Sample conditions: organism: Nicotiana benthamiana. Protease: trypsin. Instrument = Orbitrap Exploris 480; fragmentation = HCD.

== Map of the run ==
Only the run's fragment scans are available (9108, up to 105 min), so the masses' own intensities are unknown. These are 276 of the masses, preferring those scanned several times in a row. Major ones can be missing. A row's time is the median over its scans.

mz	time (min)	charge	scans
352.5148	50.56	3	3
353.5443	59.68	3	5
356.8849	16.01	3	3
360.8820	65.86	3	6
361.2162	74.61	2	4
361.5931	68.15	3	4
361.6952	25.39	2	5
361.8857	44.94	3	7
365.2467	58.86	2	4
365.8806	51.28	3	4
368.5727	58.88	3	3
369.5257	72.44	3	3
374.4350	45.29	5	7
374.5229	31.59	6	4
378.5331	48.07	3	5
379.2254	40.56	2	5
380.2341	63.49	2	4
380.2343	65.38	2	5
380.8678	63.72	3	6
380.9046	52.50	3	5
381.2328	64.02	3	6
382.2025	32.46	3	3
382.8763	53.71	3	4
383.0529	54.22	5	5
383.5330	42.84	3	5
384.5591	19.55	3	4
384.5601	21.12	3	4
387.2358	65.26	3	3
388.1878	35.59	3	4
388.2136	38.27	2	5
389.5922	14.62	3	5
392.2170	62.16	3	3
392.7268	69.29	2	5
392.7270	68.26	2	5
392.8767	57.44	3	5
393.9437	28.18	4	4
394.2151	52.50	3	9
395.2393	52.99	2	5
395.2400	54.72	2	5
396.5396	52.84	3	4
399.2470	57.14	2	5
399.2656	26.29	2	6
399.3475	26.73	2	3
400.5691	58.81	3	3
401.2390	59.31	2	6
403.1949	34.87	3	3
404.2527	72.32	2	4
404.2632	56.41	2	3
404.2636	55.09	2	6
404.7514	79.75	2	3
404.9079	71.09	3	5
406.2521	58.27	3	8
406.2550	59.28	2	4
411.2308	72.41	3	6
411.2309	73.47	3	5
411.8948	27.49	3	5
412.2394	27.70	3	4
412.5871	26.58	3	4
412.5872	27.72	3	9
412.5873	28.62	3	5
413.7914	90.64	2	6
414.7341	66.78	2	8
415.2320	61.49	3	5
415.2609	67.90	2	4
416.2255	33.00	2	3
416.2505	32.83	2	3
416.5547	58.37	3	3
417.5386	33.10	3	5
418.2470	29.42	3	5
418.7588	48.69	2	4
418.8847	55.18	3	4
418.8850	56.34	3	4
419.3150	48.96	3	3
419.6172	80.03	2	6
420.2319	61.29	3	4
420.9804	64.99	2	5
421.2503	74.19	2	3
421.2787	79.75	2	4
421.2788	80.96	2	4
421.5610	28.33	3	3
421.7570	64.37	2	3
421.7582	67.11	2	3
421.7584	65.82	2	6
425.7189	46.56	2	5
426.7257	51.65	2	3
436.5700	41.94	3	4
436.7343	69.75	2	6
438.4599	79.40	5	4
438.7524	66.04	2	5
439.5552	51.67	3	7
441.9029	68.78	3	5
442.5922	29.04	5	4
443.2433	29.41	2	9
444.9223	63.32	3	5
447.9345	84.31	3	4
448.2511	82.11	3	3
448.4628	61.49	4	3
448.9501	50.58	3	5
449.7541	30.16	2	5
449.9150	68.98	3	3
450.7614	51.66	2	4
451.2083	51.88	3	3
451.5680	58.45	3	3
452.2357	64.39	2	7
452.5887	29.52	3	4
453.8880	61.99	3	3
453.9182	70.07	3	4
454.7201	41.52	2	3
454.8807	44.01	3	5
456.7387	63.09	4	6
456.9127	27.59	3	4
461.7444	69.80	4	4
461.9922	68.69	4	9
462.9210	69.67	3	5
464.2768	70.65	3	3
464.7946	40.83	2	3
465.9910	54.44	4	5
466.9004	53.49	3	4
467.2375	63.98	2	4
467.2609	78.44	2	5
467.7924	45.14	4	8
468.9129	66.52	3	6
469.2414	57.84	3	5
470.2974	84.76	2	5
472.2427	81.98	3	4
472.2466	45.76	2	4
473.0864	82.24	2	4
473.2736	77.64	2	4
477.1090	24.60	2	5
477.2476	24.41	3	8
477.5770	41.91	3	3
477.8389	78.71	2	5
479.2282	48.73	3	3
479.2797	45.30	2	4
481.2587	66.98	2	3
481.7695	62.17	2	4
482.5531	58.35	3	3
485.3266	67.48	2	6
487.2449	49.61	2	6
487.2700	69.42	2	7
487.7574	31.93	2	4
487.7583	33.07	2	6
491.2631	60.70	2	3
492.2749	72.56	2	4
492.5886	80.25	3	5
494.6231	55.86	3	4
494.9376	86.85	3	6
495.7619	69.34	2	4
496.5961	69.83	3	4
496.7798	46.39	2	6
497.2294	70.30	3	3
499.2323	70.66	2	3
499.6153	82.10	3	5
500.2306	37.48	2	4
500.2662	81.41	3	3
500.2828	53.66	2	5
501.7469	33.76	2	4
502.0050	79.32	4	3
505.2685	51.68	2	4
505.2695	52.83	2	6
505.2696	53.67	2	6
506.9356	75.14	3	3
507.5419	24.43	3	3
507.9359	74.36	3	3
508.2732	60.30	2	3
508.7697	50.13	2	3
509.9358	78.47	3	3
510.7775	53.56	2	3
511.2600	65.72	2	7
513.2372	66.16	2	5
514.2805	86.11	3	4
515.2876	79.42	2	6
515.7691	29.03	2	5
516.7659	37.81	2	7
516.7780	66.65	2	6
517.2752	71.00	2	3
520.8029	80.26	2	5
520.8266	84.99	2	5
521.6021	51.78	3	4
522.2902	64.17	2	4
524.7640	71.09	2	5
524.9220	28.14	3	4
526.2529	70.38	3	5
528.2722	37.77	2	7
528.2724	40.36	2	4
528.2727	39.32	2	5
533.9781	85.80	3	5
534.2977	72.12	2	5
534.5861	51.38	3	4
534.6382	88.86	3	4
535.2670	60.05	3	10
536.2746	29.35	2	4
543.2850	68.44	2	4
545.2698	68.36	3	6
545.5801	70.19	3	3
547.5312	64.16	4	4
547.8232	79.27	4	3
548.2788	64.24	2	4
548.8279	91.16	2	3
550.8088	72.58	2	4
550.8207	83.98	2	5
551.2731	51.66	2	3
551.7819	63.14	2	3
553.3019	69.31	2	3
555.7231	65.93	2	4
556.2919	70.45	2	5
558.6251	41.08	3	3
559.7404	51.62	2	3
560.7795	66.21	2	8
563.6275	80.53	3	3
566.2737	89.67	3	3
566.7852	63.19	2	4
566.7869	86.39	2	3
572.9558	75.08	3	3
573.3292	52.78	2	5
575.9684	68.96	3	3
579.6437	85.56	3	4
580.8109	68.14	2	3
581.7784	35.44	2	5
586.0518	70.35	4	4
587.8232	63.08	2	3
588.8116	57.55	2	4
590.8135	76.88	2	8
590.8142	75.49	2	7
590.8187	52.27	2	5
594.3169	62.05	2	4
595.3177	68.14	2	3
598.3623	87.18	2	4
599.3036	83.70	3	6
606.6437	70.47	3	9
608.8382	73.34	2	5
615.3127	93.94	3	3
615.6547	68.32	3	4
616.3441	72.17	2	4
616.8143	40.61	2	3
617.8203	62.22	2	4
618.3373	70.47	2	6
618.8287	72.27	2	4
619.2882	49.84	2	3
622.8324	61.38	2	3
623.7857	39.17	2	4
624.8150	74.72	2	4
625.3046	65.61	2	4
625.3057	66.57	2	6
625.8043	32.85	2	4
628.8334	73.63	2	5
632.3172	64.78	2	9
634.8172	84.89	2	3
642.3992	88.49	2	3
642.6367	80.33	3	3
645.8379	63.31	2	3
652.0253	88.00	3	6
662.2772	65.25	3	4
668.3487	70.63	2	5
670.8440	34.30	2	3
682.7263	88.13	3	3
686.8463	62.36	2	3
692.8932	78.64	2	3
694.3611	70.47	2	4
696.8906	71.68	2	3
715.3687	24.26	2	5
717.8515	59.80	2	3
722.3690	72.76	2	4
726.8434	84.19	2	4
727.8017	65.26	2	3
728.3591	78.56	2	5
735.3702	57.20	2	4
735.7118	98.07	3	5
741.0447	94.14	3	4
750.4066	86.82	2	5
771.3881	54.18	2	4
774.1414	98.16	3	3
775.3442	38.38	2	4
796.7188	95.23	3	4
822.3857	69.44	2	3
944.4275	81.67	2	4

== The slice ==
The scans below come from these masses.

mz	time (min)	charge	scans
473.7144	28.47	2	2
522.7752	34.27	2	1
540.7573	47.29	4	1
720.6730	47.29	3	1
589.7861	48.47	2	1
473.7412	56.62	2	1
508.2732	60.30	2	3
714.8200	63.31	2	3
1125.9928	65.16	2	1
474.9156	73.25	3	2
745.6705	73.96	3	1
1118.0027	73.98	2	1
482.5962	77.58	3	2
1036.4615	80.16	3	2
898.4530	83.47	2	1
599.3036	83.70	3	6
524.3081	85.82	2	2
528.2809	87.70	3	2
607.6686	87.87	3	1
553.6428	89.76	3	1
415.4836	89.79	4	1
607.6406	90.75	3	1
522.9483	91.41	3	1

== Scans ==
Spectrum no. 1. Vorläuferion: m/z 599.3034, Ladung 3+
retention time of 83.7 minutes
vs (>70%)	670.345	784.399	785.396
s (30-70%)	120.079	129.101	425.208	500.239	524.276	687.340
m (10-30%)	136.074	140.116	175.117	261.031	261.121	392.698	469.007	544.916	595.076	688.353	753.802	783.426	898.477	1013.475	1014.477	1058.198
Best match: LRDDIGINDPYVSYR
Reliability: secure
Peak labels: 136.074 = immonium Y; 175.117 = y1; 261.121 = int(PY); 392.698 = y6++; 425.208 = y3; 500.239 = b4; 524.276 = y4; 670.345 = b6; 687.340 = y5; 783.426 = b7; 784.399 = y6

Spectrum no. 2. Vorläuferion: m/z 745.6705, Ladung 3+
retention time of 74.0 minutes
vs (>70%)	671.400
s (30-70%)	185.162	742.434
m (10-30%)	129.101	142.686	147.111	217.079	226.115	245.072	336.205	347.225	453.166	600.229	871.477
Best match: IVNDDTMDEDSEEAPQVTVK
Reliability: probable
Peak labels: 129.101 = y1-H2O; 147.111 = y1; 185.162 = a2; 217.079 = int(DT); 226.115 = int(PQ); 245.072 = int(DE); 336.205 = y6++; 347.225 = y3; 671.400 = y6; 742.434 = y7; 871.477 = y8

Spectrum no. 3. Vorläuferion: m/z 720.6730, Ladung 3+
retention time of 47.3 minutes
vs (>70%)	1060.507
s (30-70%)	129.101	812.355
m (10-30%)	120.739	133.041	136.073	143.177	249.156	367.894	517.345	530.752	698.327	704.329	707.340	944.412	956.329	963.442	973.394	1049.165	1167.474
Best match: RGASYYNC[Carbamidomethyl]KPGAQANPYSR
Reliability: uncertain
Peak labels: 133.041 = immonium C(cam); 136.073 = immonium Y; 530.752 = y10++; 698.327 = b6; 707.340 = y6; 812.355 = b7; 963.442 = y9; 1060.507 = y10

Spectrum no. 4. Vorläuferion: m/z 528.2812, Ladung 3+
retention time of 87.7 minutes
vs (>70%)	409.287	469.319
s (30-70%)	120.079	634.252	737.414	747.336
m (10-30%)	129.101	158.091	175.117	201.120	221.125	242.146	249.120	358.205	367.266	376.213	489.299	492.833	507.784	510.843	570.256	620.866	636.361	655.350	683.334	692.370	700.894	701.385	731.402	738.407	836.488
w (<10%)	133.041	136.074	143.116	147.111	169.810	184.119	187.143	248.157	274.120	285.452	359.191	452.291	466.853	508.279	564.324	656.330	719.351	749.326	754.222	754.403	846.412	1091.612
Best match: RM[Oxidation]DASGLVTFLQTK
Reliability: secure
Peak labels: 120.079 = immonium F; 129.101 = y1-H2O; 147.111 = y1; 248.157 = y2; 358.205 = y3-H2O; 359.191 = y3-NH3; 376.213 = y3; 489.299 = y4; 570.256 = b6-CH4SO; 634.252 = b6; 636.361 = y5; 683.334 = b7-CH4SO; 737.414 = y6; 747.336 = b7; 836.488 = y7; 846.412 = b8

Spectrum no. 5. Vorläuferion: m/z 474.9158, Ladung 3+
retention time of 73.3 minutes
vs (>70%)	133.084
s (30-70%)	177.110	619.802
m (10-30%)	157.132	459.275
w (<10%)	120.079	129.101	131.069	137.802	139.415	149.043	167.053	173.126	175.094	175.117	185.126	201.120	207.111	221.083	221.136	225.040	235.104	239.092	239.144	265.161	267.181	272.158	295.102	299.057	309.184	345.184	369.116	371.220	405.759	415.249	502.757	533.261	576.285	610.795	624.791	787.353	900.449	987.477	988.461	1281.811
Best match: AISFSIDRPSSSR
Reliability: secure
Peak labels: 120.079 = immonium F; 157.132 = a2; 175.094 = y3++; 175.117 = y1; 185.126 = b2; 272.158 = b3; 345.184 = y6++; 502.757 = y9++; 533.261 = y5; 576.285 = y10++; 610.795 = y11-H2O++; 619.802 = y11++; 787.353 = y7-NH3; 900.449 = y8-NH3; 987.477 = y9-NH3

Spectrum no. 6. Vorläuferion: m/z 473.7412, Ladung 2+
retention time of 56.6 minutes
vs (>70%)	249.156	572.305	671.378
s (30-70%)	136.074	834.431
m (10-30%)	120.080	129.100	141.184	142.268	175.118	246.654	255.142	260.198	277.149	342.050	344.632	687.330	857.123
Best match: KMDATPQR
Reliability: favoured
Peak labels: 175.118 = y1; 572.305 = y5; 687.330 = y6

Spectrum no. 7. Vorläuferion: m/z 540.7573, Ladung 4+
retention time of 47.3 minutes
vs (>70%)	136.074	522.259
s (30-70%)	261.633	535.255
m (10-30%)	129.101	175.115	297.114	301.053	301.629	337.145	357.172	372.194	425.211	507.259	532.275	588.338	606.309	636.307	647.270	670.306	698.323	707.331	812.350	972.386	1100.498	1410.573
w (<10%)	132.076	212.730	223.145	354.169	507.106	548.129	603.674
Best match: RGASYYNC[Carbamidomethyl]KPGAQANPYSR
Reliability: probable
Peak labels: 136.074 = immonium Y; 175.115 = y1; 261.633 = y4++; 354.169 = y6++; 372.194 = b4; 425.211 = y3; 507.259 = a5; 522.259 = y4; 535.255 = b5; 636.307 = y5; 698.323 = b6; 707.331 = y6; 812.350 = b7; 972.386 = b8; 1100.498 = b9

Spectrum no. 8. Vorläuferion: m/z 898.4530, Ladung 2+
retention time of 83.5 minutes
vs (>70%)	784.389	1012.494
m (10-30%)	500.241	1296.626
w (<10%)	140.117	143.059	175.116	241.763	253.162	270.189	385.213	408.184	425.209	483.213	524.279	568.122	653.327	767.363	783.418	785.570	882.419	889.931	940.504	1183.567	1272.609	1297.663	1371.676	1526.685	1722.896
The same neutral mass as scan 1, in a different charge state and at about the same time. Shared peaks include scan 1's b4, b7, y1, y3, y4 and y6.
Best match: LRDDIGINDPYVSYR
Reliability: secure
Peak labels: 175.116 = y1; 253.162 = b2-NH3; 270.189 = b2; 385.213 = b3; 408.184 = y3-NH3; 425.209 = y3; 483.213 = b4-NH3; 500.241 = b4; 524.279 = y4; 767.363 = y6-NH3; 783.418 = b7; 784.389 = y6; 889.931 = p-NH3++; 1012.494 = b9; 1183.567 = y10; 1272.609 = b11; 1296.626 = y11; 1371.676 = b12; 1526.685 = y13

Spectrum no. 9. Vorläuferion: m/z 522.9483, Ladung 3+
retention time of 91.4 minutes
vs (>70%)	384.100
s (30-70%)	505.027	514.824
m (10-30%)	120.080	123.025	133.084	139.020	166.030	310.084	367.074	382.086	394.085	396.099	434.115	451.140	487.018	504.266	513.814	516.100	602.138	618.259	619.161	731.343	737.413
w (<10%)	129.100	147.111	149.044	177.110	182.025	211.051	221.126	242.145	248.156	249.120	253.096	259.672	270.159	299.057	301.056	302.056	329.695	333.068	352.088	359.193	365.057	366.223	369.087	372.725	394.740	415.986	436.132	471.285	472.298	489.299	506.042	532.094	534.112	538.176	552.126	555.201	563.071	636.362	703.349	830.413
Compared with scan 4, this peptide measures about 16.00 Da lighter. Shared peaks include scan 4's y1, y2, y4, y5 and y6. Shifted by that mass: scan 4's b6 to 618.259, b7 to 731.343, b8 to 830.413.
Best match: RMDASGLVTFLQTK
Reliability: probable
Peak labels: 120.080 = immonium F; 129.100 = y1-H2O; 147.111 = y1; 248.156 = y2; 359.193 = y3-NH3; 471.285 = y4-H2O; 489.299 = y4; 618.259 = b6; 636.362 = y5; 703.349 = a7; 731.343 = b7; 737.413 = y6; 830.413 = b8

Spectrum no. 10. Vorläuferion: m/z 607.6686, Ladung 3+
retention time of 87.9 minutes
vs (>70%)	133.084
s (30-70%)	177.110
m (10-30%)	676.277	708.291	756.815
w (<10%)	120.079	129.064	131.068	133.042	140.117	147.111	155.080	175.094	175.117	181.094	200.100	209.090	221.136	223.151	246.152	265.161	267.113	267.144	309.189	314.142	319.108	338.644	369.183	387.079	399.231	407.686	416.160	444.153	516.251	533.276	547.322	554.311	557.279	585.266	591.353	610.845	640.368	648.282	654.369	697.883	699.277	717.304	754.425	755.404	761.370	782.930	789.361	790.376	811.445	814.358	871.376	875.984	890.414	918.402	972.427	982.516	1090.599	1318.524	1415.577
Best match: AGAGGISSLPVRDPLPSAR
Reliability: probable
Peak labels: 129.064 = b2; 175.117 = y1; 200.100 = b3; 246.152 = y2; 314.142 = b5; 554.311 = y10++; 610.845 = y11++; 640.368 = y6; 654.369 = y12++; 697.883 = y13++; 754.425 = y14++; 755.404 = y7; 782.930 = y15++; 811.445 = y16++; 1090.599 = y10-NH3

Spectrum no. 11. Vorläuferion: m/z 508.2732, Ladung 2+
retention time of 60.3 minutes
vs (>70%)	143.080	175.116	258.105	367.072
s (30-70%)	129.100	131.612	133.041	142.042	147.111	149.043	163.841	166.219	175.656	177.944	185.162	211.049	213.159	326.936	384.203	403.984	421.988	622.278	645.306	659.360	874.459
Best match: not identified

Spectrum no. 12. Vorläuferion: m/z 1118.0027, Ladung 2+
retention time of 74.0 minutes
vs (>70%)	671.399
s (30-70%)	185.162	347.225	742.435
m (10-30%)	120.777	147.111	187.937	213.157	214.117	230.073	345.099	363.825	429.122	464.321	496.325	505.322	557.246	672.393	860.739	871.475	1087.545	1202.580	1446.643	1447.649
Same neutral mass as scan 2, in a different charge state and at about the same time. Recurring here: that scan's y1, y3, y6, y7 and y8.
Best match: IVNDDTMDEDSEEAPQVTVK
Reliability: secure
Peak labels: 147.111 = y1; 185.162 = a2; 213.157 = b2; 214.117 = int(VN); 230.073 = int(ND); 345.099 = int(NDD); 347.225 = y3; 557.246 = b5; 671.399 = y6; 742.435 = y7; 871.475 = y8; 1087.545 = y10; 1202.580 = y11; 1446.643 = y13; 1447.649 = y13 isotope

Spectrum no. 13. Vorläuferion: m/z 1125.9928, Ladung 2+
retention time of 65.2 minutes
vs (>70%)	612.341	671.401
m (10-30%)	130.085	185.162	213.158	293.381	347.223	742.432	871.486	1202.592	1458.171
Relative to scan 12, the neutral mass is about 15.98 Da heavier. Recurring here: scan 12's b2, y3, y6, y7, y8 and y11.
Best match: IVNDDTM[Oxidation]DEDSEEAPQVTVK
Reliability: probable
Peak labels: 130.085 = y1-NH3; 185.162 = a2; 213.158 = b2; 347.223 = y3; 671.401 = y6; 742.432 = y7; 871.486 = y8; 1202.592 = y11

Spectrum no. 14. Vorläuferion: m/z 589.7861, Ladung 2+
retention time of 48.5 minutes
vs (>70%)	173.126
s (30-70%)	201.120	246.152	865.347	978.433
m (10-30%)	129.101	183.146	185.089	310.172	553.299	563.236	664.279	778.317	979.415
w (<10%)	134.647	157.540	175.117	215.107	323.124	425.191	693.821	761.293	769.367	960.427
Best match: SILSNTSDDAR
Reliability: secure
Peak labels: 173.126 = a2; 175.117 = y1; 201.120 = b2; 246.152 = y2; 563.236 = y5; 664.279 = y6; 761.293 = y7-NH3; 778.317 = y7; 865.347 = y8; 960.427 = y9-H2O; 978.433 = y9

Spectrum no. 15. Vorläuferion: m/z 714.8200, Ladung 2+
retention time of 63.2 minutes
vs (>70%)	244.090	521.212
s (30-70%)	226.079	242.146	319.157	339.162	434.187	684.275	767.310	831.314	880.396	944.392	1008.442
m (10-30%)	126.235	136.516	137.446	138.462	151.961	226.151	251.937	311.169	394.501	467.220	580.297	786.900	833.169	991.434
Best match: ENLQLM[Oxidation]YSDGDK
Reliability: secure
Peak labels: 226.079 = b2-H2O; 242.146 = int(LQ); 244.090 = b2; 319.157 = y3; 339.162 = b3-H2O; 434.187 = y4; 467.220 = b4-H2O; 521.212 = y5; 580.297 = b5-H2O; 684.275 = y6; 767.310 = y7-CH4SO; 831.314 = y7; 880.396 = y8-CH4SO; 944.392 = y8

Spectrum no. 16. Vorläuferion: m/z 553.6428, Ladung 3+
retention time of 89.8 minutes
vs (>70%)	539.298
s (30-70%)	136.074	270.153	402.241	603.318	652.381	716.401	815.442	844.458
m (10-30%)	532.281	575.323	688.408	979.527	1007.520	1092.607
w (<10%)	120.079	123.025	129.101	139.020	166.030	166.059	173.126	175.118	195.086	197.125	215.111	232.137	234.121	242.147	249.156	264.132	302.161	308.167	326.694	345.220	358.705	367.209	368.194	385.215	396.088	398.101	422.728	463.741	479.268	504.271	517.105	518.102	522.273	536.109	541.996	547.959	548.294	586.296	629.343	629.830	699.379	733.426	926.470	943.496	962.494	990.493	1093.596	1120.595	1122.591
Best match: RVEFALQYIHGIGR
Reliability: secure
Peak labels: 120.079 = b2-NH3++; 136.074 = immonium Y; 175.118 = y1; 195.086 = int(HG); 215.111 = y2-NH3; 232.137 = y2; 242.147 = int(LQ); 270.153 = y5++; 302.161 = b5++; 308.167 = int(IHG); 326.694 = y6++; 345.220 = y3; 358.705 = b6++; 367.209 = b3-H2O; 385.215 = b3; 402.241 = y4; 422.728 = b7++; 463.741 = y8-NH3++; 522.273 = y5-NH3; 532.281 = b4; 539.298 = y5; 547.959 = p-NH3+++; 548.294 = p-NH3+++ isotope; 575.323 = a5; 586.296 = b5-NH3; 603.318 = b5; 652.381 = y6; 688.408 = a6; 699.379 = b6-NH3; 716.401 = b6; 815.442 = y7; 844.458 = b7; 926.470 = y8-NH3; 943.496 = y8; 979.527 = a8; 990.493 = b8-NH3; 1007.520 = b8; 1092.607 = a9; 1120.595 = b9

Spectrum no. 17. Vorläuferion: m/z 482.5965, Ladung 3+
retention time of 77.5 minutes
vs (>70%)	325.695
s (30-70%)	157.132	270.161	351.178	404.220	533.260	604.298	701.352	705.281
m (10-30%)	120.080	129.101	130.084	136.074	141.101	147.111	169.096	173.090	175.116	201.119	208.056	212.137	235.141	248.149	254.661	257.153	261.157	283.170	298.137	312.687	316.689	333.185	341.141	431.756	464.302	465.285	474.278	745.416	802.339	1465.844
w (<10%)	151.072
Best match: VKLDFAAPAEAGTR
Reliability: probable
Peak labels: 120.080 = immonium F; 175.116 = y1; 298.137 = int(PAE); 333.185 = y3; 351.178 = y7++; 404.220 = y4; 533.260 = y5; 604.298 = y6; 701.352 = y7; 745.416 = b7

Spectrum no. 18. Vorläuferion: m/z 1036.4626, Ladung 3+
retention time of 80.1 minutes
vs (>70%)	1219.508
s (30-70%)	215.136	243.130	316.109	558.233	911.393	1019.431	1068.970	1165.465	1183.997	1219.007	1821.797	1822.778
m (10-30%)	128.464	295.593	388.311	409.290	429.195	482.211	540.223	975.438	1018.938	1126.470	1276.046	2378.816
Best match: IEEGEIADDVSGAPMDANKEDSAVEEGSSR
Reliability: uncertain
Peak labels: 215.136 = a2; 243.130 = b2; 316.109 = int(EEG); 429.195 = b4; 540.223 = b5-H2O; 558.233 = b5; 911.393 = y17++; 975.438 = y19++; 1018.938 = y20++; 1019.431 = y10-NH3; 1165.465 = y11; 1219.007 = y24++; 1219.508 = y24++ isotope; 1821.797 = y17

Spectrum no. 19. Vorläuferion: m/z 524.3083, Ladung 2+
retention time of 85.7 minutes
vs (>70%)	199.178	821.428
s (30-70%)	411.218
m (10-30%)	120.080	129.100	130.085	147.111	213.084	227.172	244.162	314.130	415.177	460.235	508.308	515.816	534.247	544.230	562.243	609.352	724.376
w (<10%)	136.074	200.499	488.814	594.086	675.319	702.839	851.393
Best match: IIPDTTFIK
Reliability: secure
Peak labels: 120.080 = immonium F; 129.100 = y1-H2O; 130.085 = y1-NH3; 147.111 = y1; 199.178 = a2; 213.084 = int(PD); 227.172 = b2; 314.130 = int(PDT); 411.218 = y7++; 415.177 = int(PDTT); 508.308 = y4; 562.243 = int(PDTTF); 609.352 = y5; 724.376 = y6; 821.428 = y7

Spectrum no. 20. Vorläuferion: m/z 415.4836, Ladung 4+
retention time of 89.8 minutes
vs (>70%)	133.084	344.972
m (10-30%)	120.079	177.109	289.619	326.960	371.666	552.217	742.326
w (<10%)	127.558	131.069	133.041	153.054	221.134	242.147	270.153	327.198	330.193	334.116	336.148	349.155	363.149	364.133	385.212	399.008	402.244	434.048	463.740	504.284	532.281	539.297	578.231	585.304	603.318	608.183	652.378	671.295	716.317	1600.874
Same neutral mass as scan 16, in a different charge state and at about the same time. Shared peaks include that scan's b3, b4, b5, y4, y5, y5++ and y6.
Best match: RVEFALQYIHGIGR
Reliability: probable
Peak labels: 120.079 = b2-NH3++; 270.153 = y5++; 385.212 = b3; 402.244 = y4; 463.740 = y8-NH3++; 504.284 = a4; 532.281 = b4; 539.297 = y5; 585.304 = b5-H2O; 603.318 = b5; 652.378 = y6

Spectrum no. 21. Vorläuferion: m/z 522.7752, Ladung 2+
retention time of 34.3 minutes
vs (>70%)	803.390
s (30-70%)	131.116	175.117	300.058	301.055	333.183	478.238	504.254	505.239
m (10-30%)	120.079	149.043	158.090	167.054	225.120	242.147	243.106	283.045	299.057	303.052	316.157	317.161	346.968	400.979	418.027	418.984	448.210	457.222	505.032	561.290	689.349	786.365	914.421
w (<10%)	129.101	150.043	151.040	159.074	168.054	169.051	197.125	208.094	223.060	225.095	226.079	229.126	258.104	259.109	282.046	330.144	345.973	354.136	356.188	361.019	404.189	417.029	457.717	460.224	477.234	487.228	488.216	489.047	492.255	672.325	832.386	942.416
Best match: LQNQIDSAR
Reliability: secure
Peak labels: 158.090 = y1-NH3; 175.117 = y1; 225.120 = b2-NH3; 229.126 = y2-NH3; 242.147 = b2; 316.157 = y3-NH3; 333.183 = y3; 356.188 = b3; 448.210 = y4; 457.222 = y8-H2O++; 457.717 = y8-NH3++; 561.290 = y5; 672.325 = y6-NH3; 689.349 = y6; 786.365 = y7-NH3; 803.390 = y7; 914.421 = y8-NH3

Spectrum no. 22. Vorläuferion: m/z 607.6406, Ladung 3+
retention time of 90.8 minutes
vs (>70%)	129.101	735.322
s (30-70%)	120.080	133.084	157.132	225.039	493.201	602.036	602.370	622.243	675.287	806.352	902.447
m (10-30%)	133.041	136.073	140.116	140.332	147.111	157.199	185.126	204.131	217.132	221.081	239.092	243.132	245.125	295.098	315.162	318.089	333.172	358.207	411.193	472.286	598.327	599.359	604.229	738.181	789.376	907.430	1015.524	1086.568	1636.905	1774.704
Best match: KVPFISDDLALEC[Carbamidomethyl]EGK
Reliability: secure
Peak labels: 120.080 = immonium F; 129.101 = y1-H2O; 133.041 = immonium C(cam); 147.111 = y1; 204.131 = y2; 315.162 = y3-H2O; 318.089 = int(SDD); 333.172 = y3; 358.207 = int(PFI); 472.286 = b4; 493.201 = y4; 604.229 = y5-H2O; 622.243 = y5; 675.287 = int(PFISDD); 735.322 = y6; 902.447 = b8; 1015.524 = b9; 1086.568 = b10

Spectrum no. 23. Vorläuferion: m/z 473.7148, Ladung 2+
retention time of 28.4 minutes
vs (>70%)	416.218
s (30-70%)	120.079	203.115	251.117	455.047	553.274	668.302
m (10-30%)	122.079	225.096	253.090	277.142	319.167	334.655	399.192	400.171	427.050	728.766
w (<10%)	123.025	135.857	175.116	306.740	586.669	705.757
Best match: FMDHPSGR
Reliability: secure
Peak labels: 120.079 = immonium F; 175.116 = y1; 225.096 = int(DH-CO); 251.117 = a2; 253.090 = int(DH); 277.142 = y5++; 319.167 = y3; 334.655 = y6++; 399.192 = y4-NH3; 400.171 = y7++; 416.218 = y4; 553.274 = y5; 668.302 = y6

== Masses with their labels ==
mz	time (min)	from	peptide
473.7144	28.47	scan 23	FMDHPSGR
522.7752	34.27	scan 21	LQNQIDSAR
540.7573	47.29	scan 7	RGASYYNC[Carbamidomethyl]KPGAQANPYSR
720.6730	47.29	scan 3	RGASYYNC[Carbamidomethyl]KPGAQANPYSR (uncertain)
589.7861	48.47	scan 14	SILSNTSDDAR
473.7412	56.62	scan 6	KMDATPQR (uncertain)
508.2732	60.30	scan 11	unlabelled
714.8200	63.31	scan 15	ENLQLM[Oxidation]YSDGDK
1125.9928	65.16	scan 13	IVNDDTM[Oxidation]DEDSEEAPQVTVK
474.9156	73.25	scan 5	AISFSIDRPSSSR
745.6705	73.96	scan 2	IVNDDTMDEDSEEAPQVTVK
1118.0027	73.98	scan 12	IVNDDTMDEDSEEAPQVTVK
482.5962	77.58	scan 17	VKLDFAAPAEAGTR
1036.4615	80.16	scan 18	IEEGEIADDVSGAPMDANKEDSAVEEGSSR (uncertain)
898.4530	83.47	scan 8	LRDDIGINDPYVSYR
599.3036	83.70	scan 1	LRDDIGINDPYVSYR
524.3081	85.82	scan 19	IIPDTTFIK
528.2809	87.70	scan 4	RM[Oxidation]DASGLVTFLQTK
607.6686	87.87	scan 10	AGAGGISSLPVRDPLPSAR
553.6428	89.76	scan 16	RVEFALQYIHGIGR
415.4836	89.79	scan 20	RVEFALQYIHGIGR
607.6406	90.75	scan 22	KVPFISDDLALEC[Carbamidomethyl]EGK
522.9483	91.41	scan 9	RMDASGLVTFLQTK